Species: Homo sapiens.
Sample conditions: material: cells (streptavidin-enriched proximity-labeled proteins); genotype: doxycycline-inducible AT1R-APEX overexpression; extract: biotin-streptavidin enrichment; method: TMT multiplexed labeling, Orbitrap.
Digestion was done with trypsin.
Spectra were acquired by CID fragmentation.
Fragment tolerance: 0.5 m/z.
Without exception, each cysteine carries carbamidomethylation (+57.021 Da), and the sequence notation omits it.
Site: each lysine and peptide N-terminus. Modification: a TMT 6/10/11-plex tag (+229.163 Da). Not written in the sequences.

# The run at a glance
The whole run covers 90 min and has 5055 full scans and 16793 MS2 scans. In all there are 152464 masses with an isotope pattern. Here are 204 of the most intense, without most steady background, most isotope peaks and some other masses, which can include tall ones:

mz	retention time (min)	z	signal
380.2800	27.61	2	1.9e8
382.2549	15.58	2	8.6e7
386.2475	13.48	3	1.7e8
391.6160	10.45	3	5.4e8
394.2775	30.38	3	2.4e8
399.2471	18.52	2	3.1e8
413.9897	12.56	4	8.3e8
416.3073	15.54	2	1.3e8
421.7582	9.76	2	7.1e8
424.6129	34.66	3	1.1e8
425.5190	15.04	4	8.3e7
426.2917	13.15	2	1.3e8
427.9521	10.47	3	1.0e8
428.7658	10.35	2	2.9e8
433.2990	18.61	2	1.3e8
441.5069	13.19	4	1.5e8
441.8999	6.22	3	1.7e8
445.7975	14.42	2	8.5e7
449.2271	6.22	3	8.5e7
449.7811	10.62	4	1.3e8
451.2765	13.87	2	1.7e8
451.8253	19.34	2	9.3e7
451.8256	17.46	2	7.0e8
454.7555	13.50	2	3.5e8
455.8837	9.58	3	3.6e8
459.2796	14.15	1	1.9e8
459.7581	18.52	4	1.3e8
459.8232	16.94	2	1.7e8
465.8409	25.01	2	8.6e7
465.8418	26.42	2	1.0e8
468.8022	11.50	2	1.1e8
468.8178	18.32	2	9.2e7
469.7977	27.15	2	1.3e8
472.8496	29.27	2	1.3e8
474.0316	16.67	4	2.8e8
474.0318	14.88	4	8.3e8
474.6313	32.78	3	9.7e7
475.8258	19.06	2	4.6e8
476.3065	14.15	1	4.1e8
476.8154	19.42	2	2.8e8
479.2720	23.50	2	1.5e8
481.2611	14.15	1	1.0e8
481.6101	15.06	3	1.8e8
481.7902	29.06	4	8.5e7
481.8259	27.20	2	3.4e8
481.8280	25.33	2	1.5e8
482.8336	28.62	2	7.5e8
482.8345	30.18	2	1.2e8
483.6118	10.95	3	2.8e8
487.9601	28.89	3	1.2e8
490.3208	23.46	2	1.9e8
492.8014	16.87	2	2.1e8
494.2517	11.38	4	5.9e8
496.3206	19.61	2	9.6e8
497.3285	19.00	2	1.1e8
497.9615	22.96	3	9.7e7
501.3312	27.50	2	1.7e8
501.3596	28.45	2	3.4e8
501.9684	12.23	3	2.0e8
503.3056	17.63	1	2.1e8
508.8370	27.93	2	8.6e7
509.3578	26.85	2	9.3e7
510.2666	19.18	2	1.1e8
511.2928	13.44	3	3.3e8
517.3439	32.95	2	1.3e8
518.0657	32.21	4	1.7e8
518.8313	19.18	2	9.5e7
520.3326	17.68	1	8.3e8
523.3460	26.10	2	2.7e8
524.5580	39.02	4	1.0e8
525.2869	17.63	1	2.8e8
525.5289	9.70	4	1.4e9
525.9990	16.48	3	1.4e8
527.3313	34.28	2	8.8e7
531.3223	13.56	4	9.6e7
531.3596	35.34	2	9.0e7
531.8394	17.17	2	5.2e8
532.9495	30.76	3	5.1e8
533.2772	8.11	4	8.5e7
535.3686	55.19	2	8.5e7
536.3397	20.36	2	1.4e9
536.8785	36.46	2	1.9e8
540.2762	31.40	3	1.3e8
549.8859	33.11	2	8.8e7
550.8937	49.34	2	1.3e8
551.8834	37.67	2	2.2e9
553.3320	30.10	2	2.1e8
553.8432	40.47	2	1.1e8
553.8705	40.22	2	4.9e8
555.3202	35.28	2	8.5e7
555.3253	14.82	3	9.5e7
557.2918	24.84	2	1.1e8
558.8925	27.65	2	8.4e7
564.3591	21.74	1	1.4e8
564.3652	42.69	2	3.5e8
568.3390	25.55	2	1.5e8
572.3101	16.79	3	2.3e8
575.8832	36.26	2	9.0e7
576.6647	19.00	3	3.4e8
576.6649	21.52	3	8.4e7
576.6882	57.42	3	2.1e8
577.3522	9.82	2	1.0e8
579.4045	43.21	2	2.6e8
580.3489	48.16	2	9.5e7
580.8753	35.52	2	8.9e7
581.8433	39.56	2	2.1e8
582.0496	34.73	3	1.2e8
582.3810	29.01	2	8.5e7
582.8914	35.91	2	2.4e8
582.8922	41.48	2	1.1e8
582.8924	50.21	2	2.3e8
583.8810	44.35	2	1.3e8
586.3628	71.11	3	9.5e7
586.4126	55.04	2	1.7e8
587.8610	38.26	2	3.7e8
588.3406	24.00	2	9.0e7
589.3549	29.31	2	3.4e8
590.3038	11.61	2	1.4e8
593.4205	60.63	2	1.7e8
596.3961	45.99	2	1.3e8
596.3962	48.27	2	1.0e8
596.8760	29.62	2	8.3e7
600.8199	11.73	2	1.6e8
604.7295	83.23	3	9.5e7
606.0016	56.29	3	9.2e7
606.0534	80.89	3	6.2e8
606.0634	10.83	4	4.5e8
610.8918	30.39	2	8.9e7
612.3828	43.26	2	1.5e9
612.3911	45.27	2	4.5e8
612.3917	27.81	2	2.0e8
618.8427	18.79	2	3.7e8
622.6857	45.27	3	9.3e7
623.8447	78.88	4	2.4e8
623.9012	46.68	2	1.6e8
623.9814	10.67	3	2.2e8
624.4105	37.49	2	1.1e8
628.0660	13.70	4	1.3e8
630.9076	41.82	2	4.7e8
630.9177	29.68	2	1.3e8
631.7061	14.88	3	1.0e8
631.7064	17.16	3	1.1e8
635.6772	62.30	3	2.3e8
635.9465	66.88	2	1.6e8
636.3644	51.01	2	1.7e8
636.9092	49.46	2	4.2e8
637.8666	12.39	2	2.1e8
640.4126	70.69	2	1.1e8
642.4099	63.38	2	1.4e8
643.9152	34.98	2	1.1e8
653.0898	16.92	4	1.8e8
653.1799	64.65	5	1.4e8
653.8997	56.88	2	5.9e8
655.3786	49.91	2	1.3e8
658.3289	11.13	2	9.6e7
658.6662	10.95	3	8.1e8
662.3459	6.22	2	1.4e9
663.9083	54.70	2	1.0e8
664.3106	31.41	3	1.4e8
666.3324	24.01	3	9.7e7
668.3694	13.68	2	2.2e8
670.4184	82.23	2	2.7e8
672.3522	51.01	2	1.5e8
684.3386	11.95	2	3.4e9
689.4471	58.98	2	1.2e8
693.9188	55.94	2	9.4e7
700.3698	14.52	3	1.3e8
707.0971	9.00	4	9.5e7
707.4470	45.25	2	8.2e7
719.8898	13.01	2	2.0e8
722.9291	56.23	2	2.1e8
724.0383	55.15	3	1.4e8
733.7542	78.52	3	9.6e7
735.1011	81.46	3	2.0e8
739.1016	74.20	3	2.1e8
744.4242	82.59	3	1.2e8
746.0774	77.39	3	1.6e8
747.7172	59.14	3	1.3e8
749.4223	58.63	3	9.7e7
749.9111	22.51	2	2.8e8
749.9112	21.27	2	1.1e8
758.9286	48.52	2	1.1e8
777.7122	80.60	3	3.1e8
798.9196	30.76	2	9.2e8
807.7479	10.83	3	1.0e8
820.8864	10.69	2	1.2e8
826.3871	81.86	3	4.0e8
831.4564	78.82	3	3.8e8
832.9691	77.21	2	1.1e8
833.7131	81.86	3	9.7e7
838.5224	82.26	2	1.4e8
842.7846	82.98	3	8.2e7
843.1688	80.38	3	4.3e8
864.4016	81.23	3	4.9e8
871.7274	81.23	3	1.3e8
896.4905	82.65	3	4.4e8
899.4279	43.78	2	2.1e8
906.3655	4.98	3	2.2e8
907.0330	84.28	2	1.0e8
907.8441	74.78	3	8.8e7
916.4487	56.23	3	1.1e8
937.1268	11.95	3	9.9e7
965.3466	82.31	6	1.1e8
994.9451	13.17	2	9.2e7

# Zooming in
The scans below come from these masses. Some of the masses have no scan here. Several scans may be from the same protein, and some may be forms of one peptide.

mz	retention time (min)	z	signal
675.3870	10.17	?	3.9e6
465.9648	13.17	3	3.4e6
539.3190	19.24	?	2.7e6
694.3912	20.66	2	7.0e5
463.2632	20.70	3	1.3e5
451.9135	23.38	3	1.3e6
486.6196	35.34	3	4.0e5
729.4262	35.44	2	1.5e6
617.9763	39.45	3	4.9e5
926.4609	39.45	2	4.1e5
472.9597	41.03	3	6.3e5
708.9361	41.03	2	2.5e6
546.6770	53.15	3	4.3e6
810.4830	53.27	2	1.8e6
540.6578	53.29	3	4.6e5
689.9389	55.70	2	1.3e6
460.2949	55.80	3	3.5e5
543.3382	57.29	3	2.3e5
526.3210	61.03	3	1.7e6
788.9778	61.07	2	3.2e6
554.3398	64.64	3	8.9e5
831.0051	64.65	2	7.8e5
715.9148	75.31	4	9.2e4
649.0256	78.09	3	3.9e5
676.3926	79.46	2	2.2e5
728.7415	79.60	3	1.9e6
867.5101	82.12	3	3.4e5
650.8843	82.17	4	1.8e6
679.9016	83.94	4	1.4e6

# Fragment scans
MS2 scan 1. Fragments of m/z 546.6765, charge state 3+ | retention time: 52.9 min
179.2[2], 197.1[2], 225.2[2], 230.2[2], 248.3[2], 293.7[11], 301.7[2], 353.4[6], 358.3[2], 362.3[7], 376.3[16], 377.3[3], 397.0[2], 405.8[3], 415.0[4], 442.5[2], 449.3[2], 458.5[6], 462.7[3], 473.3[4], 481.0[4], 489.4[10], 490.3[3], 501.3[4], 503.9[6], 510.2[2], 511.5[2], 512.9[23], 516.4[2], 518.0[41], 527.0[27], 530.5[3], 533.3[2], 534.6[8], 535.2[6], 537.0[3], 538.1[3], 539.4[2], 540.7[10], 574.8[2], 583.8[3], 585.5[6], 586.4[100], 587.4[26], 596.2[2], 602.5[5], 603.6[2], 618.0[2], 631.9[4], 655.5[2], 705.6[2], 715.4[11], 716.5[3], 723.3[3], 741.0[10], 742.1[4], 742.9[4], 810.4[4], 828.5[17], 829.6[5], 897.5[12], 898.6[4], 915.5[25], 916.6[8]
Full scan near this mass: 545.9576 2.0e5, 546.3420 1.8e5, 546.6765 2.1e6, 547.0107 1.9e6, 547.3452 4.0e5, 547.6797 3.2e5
Best candidate: VICILSHPIK (99%)
Peak identities: 586.4 y3 | 518.0 b7-H2O(2+) | 527.0 b7(2+) | 587.4 y3 13C | 915.5 b6 | 828.5 b5 | 376.3 y1 | 897.5 b6-H2O | 293.7 y3(2+) | 715.4 b4 | 540.7 precursor-H2O(3+) | 489.4 y2 | 916.6 b6 13C | 602.5 b3 | 829.6 b5 13C | 898.6 b6-H2O 13C | 631.9 b9(2+) | 716.5 b4 13C | 377.3 y1 13C | 490.3 y2 13C | 655.5 y9(2+) | 603.6 b3 13C

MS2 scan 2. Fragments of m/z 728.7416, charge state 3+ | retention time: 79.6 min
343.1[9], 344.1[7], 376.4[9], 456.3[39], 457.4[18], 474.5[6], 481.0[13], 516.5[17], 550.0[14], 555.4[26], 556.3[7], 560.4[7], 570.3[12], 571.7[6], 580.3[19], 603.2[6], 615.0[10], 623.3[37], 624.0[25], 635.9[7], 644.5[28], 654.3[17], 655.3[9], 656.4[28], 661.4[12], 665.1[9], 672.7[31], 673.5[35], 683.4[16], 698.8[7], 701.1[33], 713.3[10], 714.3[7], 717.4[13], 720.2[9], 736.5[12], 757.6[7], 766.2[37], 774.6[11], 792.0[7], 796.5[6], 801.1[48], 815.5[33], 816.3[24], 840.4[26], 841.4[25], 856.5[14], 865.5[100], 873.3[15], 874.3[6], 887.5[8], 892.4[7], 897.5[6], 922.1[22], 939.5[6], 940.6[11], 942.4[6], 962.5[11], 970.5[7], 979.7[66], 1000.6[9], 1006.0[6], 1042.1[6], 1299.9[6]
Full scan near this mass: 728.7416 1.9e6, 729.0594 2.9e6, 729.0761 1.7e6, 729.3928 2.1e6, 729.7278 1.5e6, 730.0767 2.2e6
Best candidate: SSQLNNPQFVWVVPALR (90%)
Peak identities: 456.3 y4 | 766.2 b11(2+) | 623.3 b9(2+) | 815.5 b12(2+) | 672.7 b10(2+) | 656.4 y11(2+) | 840.4 y7 | 555.4 y5 | 654.3 y6 | 873.3 b6 | 550.0 b8(2+) | 713.3 y12(2+) | 655.3 y6 13C | 556.3 y5 13C | 970.5 b7 | 939.5 y8 | 874.3 b6 13C | 942.4 a7

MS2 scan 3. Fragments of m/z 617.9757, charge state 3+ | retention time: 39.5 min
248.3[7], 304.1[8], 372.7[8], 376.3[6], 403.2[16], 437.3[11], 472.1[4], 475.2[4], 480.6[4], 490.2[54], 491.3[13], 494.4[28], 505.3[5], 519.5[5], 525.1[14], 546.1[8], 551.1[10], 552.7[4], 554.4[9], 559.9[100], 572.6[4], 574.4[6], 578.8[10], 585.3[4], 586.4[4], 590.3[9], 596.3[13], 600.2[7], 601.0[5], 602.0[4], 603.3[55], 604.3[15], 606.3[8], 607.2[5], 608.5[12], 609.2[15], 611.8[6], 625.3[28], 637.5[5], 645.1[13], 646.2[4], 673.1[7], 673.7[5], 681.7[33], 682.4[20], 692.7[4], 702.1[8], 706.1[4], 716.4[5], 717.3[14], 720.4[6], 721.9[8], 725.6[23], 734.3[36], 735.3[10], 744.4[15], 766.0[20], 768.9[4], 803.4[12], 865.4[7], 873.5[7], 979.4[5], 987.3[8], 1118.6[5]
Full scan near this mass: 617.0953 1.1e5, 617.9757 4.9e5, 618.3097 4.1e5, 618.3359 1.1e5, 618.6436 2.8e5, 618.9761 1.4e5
Best candidate: QSAEVENMMISVER (99%)
Peak identities: 559.9 b8(2+) | 603.3 y5 | 490.2 y4 | 734.3 y6 | 681.7 b10(2+) | 625.3 b9(2+) | 494.4 b7(2+) | 725.6 b11(2+) | 766.0 b12-H2O(2+) | 403.2 y3 | 744.4 b5 | 717.3 y6-NH3 | 491.3 y4 13C | 437.3 b6(2+) | 735.3 y6 13C | 304.1 y2 | 987.3 b7 | 873.5 b6 | 865.4 y7 | 979.4 y8 | 1118.6 b8 | 586.4 y5-NH3 | 472.1 y4-H2O | 585.3 y5-H2O

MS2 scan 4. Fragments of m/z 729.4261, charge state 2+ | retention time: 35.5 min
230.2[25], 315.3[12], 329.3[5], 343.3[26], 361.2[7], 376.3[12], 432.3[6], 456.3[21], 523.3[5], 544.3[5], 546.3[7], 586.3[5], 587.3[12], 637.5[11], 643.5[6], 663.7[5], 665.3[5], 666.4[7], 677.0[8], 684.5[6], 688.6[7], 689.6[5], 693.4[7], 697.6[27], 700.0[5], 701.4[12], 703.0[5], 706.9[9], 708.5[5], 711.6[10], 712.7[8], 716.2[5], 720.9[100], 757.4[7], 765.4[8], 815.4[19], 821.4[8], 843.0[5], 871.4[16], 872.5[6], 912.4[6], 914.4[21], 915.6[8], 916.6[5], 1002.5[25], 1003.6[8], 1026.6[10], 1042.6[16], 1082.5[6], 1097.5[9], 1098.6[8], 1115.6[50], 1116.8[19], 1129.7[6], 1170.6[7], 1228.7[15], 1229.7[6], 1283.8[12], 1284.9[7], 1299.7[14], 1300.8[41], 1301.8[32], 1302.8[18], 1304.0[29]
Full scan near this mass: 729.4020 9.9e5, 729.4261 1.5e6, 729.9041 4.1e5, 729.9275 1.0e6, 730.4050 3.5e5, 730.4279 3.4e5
Best candidate: ILMNNVQQLR (99%)
Peak identities: 720.9 precursor-H2O(2+) | 1115.6 y9 | 343.3 b1 | 1002.5 y8 | 456.3 b2 | 914.4 b6 | 1116.8 y9 13C | 815.4 b5 | 871.4 y7 | 1042.6 b7 | 315.3 a1 | 701.4 b4 | 1283.8 b9 | 587.3 b3 | 1097.5 y9-H2O | 1003.6 y8 13C | 757.4 y6 | 1284.9 b9 13C | 1170.6 b8 | 643.5 y5 | 872.5 y7 13C | 684.5 b4-NH3 | 544.3 y4

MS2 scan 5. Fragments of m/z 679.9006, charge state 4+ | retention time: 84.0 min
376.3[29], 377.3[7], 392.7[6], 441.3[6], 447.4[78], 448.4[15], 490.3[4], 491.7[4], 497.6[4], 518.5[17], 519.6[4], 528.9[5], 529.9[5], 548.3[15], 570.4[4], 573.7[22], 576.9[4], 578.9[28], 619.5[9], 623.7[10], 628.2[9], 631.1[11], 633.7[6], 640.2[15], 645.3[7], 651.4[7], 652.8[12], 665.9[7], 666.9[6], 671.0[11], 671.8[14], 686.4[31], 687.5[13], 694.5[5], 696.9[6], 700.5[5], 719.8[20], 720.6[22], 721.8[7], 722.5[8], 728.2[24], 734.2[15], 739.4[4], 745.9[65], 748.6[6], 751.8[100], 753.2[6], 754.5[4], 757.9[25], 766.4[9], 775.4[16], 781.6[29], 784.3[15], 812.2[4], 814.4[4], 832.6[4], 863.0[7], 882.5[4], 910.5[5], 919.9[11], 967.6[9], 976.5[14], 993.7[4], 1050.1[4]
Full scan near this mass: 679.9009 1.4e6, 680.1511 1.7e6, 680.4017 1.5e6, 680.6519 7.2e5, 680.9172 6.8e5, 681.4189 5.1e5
Best candidate: MIVLPPLTDQTGTQLIFTAAK (99%)
Peak identities: 447.4 y2 | 686.4 b4 | 376.3 y1 | 518.5 y3 | 640.2 y10(2+) | 448.4 y2 13C | 687.5 b4 13C | 631.1 y10-H2O(2+) | 919.9 b15(2+) | 619.5 y4 | 766.4 y5 | 377.3 y1 13C | 754.5 y12(2+) | 993.7 b7 | 812.2 y13(2+) | 519.6 y3 13C

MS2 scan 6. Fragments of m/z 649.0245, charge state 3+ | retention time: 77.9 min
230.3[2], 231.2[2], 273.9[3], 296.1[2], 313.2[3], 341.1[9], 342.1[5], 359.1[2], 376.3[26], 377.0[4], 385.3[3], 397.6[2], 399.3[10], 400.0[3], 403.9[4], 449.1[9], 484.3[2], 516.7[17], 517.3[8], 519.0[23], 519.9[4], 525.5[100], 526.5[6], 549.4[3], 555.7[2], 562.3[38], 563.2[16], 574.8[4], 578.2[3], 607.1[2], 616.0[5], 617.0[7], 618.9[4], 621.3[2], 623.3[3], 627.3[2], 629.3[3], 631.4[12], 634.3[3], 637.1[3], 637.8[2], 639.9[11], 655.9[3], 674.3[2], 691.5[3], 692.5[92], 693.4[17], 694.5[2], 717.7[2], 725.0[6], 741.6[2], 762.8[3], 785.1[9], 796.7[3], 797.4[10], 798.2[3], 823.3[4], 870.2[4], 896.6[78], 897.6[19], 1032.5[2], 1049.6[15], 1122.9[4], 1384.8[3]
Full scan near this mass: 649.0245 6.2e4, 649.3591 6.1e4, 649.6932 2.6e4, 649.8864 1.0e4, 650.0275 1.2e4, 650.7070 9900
Best candidate: LQYYVPENFWK (99%)
Peak identities: 525.5 y6(2+) | 692.5 b9(2+) | 896.6 b5 | 562.3 y2 | 376.3 y1 | 897.6 b5 13C | 516.7 y6-H2O(2+) or y6-NH3(2+) | 563.2 y2 13C | 1049.6 y6 | 399.3 b4(2+) | 797.4 b4 | 449.1 b5(2+) | 618.9 b8(2+) | 574.8 y7(2+) | 823.3 y4 | 798.2 b4 13C | 634.3 b3 | 691.5 y3-H2O

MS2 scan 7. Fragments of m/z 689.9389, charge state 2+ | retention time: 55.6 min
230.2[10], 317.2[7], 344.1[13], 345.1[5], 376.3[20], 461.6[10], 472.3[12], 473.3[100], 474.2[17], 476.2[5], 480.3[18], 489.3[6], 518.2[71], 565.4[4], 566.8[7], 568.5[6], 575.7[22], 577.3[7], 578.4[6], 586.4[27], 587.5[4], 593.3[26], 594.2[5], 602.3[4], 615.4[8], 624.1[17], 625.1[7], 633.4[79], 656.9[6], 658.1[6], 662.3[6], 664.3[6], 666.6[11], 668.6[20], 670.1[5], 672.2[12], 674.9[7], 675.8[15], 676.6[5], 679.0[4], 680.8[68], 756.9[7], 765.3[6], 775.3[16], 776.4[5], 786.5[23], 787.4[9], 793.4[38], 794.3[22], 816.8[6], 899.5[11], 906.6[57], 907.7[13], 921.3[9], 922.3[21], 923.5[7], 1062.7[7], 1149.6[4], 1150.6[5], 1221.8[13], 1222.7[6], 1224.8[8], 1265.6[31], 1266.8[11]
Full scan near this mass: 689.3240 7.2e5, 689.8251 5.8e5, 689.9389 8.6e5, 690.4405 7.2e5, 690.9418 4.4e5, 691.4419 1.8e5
Best candidate: SYLSILPK (99%)
Peak identities: 473.3 y2 | 680.8 precursor-H2O(2+) | 906.6 b6 | 793.4 b5 | 586.4 y3 | 593.3 b3 | 786.5 y5 | 794.3 b5 13C | 376.3 y1 | 480.3 b2 | 474.2 y2 13C | 907.7 b6 13C | 899.5 y6 | 787.4 y5 13C | 317.2 b1 | 1062.7 y7 | 662.3 b4-H2O | 594.2 b3 13C | 565.4 a3 | 587.5 y3 13C

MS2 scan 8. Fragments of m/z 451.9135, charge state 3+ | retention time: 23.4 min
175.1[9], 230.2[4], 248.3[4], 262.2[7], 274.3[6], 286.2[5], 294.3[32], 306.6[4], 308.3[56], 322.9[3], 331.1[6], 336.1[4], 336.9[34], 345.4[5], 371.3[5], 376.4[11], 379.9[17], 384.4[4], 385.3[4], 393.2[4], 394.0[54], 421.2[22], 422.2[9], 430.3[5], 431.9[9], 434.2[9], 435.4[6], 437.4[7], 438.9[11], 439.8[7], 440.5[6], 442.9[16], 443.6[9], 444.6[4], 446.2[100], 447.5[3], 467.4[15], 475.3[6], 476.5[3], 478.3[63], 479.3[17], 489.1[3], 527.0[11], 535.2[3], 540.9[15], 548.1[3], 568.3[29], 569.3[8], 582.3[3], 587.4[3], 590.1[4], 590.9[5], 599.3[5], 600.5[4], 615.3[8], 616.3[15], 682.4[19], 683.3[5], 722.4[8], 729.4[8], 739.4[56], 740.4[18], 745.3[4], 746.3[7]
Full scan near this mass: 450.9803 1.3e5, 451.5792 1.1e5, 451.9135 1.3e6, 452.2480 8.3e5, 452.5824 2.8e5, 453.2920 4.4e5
Best candidate: TFHGNFFVR (99%)
Peak identities: 446.2 precursor-H2O(3+) | 478.3 b2 | 308.3 b3(2+) | 739.4 y6 | 394.0 b5(2+) | 336.9 b4(2+) | 568.3 y4 | 421.2 y3 | 682.4 y5 | 740.4 y6 13C | 479.3 b2 13C | 540.9 b7(2+) | 467.4 b6(2+) | 438.9 y7(2+) | 175.1 y1 | 722.4 y6-NH3 | 569.3 y4 13C | 615.3 b3 | 331.1 b1 | 274.3 y2 | 683.3 y5 13C | 587.4 a3

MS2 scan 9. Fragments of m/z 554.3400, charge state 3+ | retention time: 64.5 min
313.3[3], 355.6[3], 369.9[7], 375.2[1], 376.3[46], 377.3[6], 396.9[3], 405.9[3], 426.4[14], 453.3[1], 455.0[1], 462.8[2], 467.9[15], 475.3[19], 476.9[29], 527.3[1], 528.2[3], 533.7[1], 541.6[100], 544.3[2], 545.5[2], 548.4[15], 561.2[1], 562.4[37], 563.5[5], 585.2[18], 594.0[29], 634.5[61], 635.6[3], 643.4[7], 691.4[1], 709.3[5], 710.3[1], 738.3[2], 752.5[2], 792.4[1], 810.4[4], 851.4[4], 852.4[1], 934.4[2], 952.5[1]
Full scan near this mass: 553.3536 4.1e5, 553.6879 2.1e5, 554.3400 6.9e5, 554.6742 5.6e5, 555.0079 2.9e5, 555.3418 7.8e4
Best candidate: SPNPLLTFSVK (99%)
Peak identities: 541.6 b8-H2O(2+) | 634.5 b10-H2O(2+) | 376.3 y1 | 562.4 y3 | 594.0 b9(2+) | 476.9 b7(2+) | 475.3 y2 | 585.2 b9-H2O(2+) or b9-NH3(2+) | 548.4 precursor-H2O(3+) | 467.9 b7-H2O(2+) | 426.4 b6(2+) | 643.4 b10(2+) | 369.9 b5(2+) | 377.3 y1 13C | 563.5 y3 13C | 709.3 y4 | 851.4 b6 | 810.4 y5 | 528.2 b3 | 405.9 y5(2+) | 544.3 y3-H2O | 738.3 b5 | 852.4 b6 13C | 710.3 y4 13C

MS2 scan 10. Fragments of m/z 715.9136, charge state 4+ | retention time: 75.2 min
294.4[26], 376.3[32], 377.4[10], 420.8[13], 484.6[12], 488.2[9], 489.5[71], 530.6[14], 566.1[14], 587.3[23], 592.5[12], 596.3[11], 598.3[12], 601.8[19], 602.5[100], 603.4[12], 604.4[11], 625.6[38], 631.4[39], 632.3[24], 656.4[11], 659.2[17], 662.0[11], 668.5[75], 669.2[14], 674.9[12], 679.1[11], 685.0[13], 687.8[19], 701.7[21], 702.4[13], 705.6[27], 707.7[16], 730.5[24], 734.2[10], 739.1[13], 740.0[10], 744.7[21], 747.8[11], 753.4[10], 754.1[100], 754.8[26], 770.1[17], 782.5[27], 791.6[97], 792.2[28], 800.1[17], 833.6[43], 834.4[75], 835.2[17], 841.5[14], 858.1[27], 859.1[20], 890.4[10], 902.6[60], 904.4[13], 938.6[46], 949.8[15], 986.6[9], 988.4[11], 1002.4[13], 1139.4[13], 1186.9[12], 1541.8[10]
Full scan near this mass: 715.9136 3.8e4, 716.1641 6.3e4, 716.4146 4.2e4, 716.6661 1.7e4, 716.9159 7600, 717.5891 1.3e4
Best candidate: KPLYWDLYEHAQQQLLK (99%)
Peak identities: 602.5 y3 | 754.1 b14(3+) | 791.6 b15(3+) or y11-H2O(2+) | 668.5 b12(3+) | 834.4 b9(2+) | 489.5 y2 | 902.6 b10(2+) | 631.4 b6(2+) | 376.3 y1 | 858.1 y12(2+) | 294.4 b1(2+) | 730.5 y4 | 587.3 b1 | 687.8 b7(2+) | 841.5 y5-NH3 | 1002.4 b12(2+) | 1186.9 b15(2+) | 598.3 y8(2+) | 603.4 y3 13C | 656.4 a2 | 377.4 y1 13C | 986.6 y6

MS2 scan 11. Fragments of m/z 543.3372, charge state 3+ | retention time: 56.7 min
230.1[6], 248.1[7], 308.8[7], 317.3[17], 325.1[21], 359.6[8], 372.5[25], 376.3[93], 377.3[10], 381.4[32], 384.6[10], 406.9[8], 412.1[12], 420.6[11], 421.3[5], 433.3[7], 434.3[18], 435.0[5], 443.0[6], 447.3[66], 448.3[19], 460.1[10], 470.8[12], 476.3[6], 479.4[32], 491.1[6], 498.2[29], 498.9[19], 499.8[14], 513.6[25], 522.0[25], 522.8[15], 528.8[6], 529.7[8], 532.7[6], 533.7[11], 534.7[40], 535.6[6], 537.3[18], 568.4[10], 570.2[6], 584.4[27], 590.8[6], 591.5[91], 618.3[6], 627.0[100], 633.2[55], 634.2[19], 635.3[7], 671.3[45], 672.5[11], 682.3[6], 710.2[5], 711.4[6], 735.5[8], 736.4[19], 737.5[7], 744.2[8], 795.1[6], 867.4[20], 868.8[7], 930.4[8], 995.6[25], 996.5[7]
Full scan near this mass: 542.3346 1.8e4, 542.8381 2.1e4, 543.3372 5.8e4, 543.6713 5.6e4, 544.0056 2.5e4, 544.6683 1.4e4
Best candidate: QILSPVQWAK (99%)
Peak identities: 627.0 b9(2+) | 376.3 y1 | 591.5 b8(2+) | 447.3 y2 | 633.2 y3 | 671.3 b4 | 381.4 y4(2+) | 479.4 y6(2+) | 498.2 b7(2+) | 584.4 b3 | 995.6 b7 | 867.4 b6 | 448.3 y2 13C | 634.2 y3 13C | 434.3 b6(2+) | 537.3 precursor-H2O(3+) | 317.3 y3(2+) | 672.5 b4 13C | 377.3 y1 13C | 996.5 b7 13C

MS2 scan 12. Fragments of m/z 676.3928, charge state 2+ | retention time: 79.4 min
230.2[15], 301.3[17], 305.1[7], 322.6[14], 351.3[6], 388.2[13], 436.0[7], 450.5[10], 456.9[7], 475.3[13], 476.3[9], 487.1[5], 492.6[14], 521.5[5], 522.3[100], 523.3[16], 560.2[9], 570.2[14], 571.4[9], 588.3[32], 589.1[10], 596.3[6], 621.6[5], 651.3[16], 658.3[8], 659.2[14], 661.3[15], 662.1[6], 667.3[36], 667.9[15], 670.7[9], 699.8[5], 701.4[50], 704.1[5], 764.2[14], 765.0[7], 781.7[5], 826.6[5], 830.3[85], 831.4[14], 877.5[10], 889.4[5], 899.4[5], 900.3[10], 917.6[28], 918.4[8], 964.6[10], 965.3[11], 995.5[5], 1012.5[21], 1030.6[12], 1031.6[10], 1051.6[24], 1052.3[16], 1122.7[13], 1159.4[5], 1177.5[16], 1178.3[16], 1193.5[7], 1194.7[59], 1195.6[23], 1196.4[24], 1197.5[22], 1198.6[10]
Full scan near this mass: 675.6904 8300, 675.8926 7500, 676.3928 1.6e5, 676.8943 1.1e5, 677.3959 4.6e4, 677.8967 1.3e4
Best candidate: ASSILESLFR (99%)
Peak identities: 522.3 y4 | 830.3 b6 | 701.4 b5 | 667.3 precursor-H2O(2+) | 588.3 b4 | 917.6 b7 | 1051.6 y9 | 1012.5 b8-H2O | 301.3 b1 | 1177.5 b9 | 523.3 y4 13C | 651.3 y5 | 570.2 b4-H2O | 764.2 y6 | 831.4 b6 13C | 475.3 b3 | 388.2 b2 | 1030.6 b8 | 1031.6 b8 13C | 877.5 y7 | 964.6 y8 | 589.1 b4 13C | 918.4 b7 13C | 305.1 y2-NH3 | 765.0 y6 13C | 899.4 b7-H2O

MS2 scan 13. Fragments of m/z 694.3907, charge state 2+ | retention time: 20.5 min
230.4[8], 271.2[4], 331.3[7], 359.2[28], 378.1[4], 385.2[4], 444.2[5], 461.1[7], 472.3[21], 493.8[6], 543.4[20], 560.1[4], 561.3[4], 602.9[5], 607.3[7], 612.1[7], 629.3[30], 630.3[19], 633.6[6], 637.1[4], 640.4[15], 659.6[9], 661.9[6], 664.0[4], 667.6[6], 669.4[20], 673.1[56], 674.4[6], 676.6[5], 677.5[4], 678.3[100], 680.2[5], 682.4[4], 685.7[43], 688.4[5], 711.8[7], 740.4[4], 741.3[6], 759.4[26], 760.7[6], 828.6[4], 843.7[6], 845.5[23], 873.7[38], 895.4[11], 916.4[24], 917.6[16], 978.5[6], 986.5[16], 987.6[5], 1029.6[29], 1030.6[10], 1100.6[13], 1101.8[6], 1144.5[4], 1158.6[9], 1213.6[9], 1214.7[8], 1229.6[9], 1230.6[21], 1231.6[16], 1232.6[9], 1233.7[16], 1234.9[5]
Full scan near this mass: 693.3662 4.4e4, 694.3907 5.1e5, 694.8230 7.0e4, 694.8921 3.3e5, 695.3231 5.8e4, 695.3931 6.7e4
Best candidate: ELASENINLR (99%)
Peak identities: 685.7 precursor-H2O(2+) | 629.3 y5 | 1029.6 y9 | 359.2 b1 | 759.4 b5 | 916.4 y8 | 845.5 y7 | 472.3 b2 | 543.4 b3 | 917.6 y8 13C | 986.5 b7 | 1100.6 b8 | 1030.6 y9 13C | 1213.6 b9 | 1214.7 b9 13C | 331.3 a1 | 1101.8 b8 13C | 444.2 a2 | 987.6 b7 13C | 385.2 y3-NH3 | 740.4 y6-H2O | 271.2 y2-NH3

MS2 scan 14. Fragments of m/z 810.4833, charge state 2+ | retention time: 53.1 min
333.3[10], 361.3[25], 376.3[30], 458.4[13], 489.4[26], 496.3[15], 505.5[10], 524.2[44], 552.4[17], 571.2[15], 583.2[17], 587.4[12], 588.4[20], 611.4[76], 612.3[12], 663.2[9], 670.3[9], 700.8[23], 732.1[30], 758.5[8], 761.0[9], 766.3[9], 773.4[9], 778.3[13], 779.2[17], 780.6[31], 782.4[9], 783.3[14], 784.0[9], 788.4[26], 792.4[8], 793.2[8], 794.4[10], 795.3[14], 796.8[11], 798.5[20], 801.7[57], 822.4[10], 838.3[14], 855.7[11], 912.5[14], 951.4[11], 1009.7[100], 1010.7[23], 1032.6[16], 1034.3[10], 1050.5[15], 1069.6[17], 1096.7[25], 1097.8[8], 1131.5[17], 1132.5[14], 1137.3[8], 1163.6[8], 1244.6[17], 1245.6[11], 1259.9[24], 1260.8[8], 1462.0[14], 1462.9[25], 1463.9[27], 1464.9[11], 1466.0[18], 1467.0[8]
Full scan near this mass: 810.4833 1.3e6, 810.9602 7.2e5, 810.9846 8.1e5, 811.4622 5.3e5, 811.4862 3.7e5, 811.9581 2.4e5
Best candidate: MYSPGGPLVLK (99%)
Peak identities: 1009.7 y8 | 611.4 b3 | 801.7 precursor-H2O(2+) | 524.2 b2 | 376.3 y1 | 489.4 y2 | 361.3 b1 | 1096.7 y9 | 1259.9 y10 | 1010.7 y8 13C | 798.5 y5 | 588.4 y3 | 1244.6 b10 | 1032.6 b8 | 496.3 a2 | 612.3 b3 13C | 855.7 y6 | 1245.6 b10 13C | 333.3 a1 | 822.4 b6 | 505.5 y8(2+) | 1097.8 y9 13C | 1260.8 y10 13C

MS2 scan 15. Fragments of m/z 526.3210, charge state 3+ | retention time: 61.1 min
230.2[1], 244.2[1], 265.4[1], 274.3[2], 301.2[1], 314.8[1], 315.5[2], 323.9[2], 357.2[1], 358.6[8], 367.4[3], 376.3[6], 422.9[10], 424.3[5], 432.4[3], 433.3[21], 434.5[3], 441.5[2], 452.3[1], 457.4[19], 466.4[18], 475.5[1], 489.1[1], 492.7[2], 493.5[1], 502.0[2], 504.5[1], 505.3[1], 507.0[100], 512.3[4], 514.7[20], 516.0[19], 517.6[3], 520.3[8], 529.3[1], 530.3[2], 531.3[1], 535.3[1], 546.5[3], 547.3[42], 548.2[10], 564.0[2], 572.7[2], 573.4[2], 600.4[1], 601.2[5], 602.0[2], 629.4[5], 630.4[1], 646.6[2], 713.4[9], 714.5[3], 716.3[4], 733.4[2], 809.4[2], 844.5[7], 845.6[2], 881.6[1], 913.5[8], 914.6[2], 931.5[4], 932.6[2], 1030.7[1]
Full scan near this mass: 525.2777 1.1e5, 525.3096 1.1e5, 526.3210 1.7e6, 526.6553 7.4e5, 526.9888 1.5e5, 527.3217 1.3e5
Best candidate: ILSGIMSVNGK (99%)
Peak identities: 507.0 b8-H2O(2+) | 547.3 y3 | 433.3 y2 | 457.4 b7-H2O(2+) | 516.0 b8(2+) | 466.4 b7(2+) | 548.2 y3 13C | 422.9 b6(2+) | 713.4 b5 | 520.3 precursor-H2O(3+) | 913.5 b7-H2O | 844.5 b6 | 376.3 y1 | 629.4 y4-NH3 | 931.5 b7 | 714.5 b5 13C | 367.4 y5(2+) | 434.5 y2 13C | 530.3 y3-NH3 | 914.6 b7-H2O 13C | 564.0 b9-H2O(2+) | 845.6 b6 13C | 932.6 b7 13C | 1030.7 b8 | 531.3 y3-NH3 13C | 630.4 y4-NH3 13C

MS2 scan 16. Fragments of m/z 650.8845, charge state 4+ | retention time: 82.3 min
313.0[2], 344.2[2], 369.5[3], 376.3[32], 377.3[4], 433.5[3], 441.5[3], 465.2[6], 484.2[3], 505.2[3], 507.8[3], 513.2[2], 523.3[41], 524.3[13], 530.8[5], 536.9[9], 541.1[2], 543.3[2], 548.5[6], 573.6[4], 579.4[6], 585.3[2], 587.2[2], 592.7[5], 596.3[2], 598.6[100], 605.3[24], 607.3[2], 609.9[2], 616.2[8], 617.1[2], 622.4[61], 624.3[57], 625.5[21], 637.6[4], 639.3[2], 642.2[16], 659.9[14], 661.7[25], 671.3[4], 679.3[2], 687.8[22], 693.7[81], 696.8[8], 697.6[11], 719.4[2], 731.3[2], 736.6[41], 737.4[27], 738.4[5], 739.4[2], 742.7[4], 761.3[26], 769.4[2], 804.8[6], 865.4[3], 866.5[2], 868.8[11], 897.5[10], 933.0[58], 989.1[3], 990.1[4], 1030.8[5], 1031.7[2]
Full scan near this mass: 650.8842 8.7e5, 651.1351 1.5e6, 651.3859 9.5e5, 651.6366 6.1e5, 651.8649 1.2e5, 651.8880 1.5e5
Best candidate: RPEEIIQILAQSQGAITFK (99%)
Peak identities: 933.0 b15(2+) | 624.3 y3 | 523.3 y2 | 376.3 y1 | 737.4 y4 | 761.3 b11(2+) | 661.7 b9(2+) | 605.3 y9(2+) or b8(2+) | 687.8 b10-H2O(2+) or y11-H2O(2+) | 625.5 y3 13C | 524.3 y2 13C | 868.8 b13(2+) | 738.4 y4 13C | 377.3 y1 13C | 989.1 b16(2+) | 719.4 y4-H2O | 607.3 y3-NH3

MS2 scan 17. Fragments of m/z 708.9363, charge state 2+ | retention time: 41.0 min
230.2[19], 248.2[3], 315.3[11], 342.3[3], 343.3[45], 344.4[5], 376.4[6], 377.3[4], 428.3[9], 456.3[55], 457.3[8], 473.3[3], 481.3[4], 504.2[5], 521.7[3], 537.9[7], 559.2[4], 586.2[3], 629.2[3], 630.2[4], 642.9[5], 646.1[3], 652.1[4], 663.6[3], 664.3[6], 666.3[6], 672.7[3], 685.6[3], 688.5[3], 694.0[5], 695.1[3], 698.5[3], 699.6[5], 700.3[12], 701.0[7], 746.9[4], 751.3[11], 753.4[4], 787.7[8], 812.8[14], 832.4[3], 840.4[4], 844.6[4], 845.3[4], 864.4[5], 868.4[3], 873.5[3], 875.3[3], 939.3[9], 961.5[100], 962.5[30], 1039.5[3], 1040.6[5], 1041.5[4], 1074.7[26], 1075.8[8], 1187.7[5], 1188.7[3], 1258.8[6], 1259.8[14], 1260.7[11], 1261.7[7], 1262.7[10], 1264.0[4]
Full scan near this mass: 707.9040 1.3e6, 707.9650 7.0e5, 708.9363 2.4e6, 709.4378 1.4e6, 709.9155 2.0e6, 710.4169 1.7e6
Best candidate: LLPLSCQK (99%)
Peak identities: 961.5 y6 | 456.3 b2 | 343.3 b1 | 962.5 y6 13C | 1074.7 y7 | 751.3 y4 | 315.3 a1 | 428.3 a2 | 457.3 b2 13C | 1075.8 y7 13C | 537.9 y7(2+) | 666.3 b4 | 664.3 y3 | 864.4 y5 | 504.2 y2 | 753.4 b5 | 481.3 y6(2+)

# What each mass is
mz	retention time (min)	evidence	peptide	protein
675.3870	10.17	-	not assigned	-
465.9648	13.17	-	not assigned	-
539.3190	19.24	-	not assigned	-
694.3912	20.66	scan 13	ELASENINLR	PHLDB2
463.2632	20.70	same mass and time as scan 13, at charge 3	ELASENINLR	PHLDB2
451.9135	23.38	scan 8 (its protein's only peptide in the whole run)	TFHGNFFVR	SEC24A (or a close relative) (rests on one peptide)
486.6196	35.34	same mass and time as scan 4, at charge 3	ILMNNVQQLR	UNC13B
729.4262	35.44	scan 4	ILMNNVQQLR	UNC13B
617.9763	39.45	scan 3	QSAEVENMMISVER	ABCC4
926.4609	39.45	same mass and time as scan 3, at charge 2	QSAEVENMMISVER	ABCC4
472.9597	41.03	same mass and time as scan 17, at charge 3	LLPLSCQK	SLC5A6
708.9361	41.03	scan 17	LLPLSCQK	SLC5A6
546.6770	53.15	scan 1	VICILSHPIK	GDI2
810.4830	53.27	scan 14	MYSPGGPLVLK	ABCC4
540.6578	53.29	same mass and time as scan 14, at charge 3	MYSPGGPLVLK	ABCC4
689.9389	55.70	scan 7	SYLSILPK	PHLDB2
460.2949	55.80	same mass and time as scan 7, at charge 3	SYLSILPK	PHLDB2
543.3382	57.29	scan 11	QILSPVQWAK	TACC1
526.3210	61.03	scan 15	ILSGIMSVNGK	GDI2 (or a close relative)
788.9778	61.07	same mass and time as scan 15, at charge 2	ILSGIMSVNGK	GDI2 (or a close relative)
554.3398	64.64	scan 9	SPNPLLTFSVK	PHLDB2
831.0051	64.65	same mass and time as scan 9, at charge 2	SPNPLLTFSVK	PHLDB2
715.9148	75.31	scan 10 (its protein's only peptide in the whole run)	KPLYWDLYEHAQQQLLK	DOK1 (rests on one peptide)
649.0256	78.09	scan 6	LQYYVPENFWK	USP24
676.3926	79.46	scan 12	ASSILESLFR	USP24
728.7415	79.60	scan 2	SSQLNNPQFVWVVPALR	USP24
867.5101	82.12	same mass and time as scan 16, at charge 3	RPEEIIQILAQSQGAITFK	MPP7
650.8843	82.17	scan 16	RPEEIIQILAQSQGAITFK	MPP7
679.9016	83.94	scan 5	MIVLPPLTDQTGTQLIFTAAK	UNC13B

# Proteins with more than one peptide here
- Scans 1 and 15: 2 peptides of Rab GDP dissociation inhibitor beta (GDI2, P50395). These scans cover residues 18-28 and 300-309 of its 445 residues. 1 of the peptides could also come from a close relative.
- Scans 2, 6 and 12: 3 peptides of Ubiquitin carboxyl-terminal hydrolase 24 (USP24, Q9UPU5). These scans cover residues 621-637, 1154-1163 and 1747-1757 of its 2620 residues.
- Scans 3 and 14: 2 peptides of ATP-binding cassette sub-family C member 4 (ABCC4, O15439). These scans cover residues 999-1012 and 1049-1059 of its 1325 residues.
- Scans 4 and 5: 2 peptides of Protein unc-13 homolog B (UNC13B, O14795). These scans cover residues 1172-1181 and 1307-1327 of its 1591 residues.
- Scans 7, 9 and 13: 3 peptides of Pleckstrin homology-like domain family B member 2 (PHLDB2, Q86SQ0). These scans cover residues 228-237, 566-573 and 1208-1218 of its 1253 residues.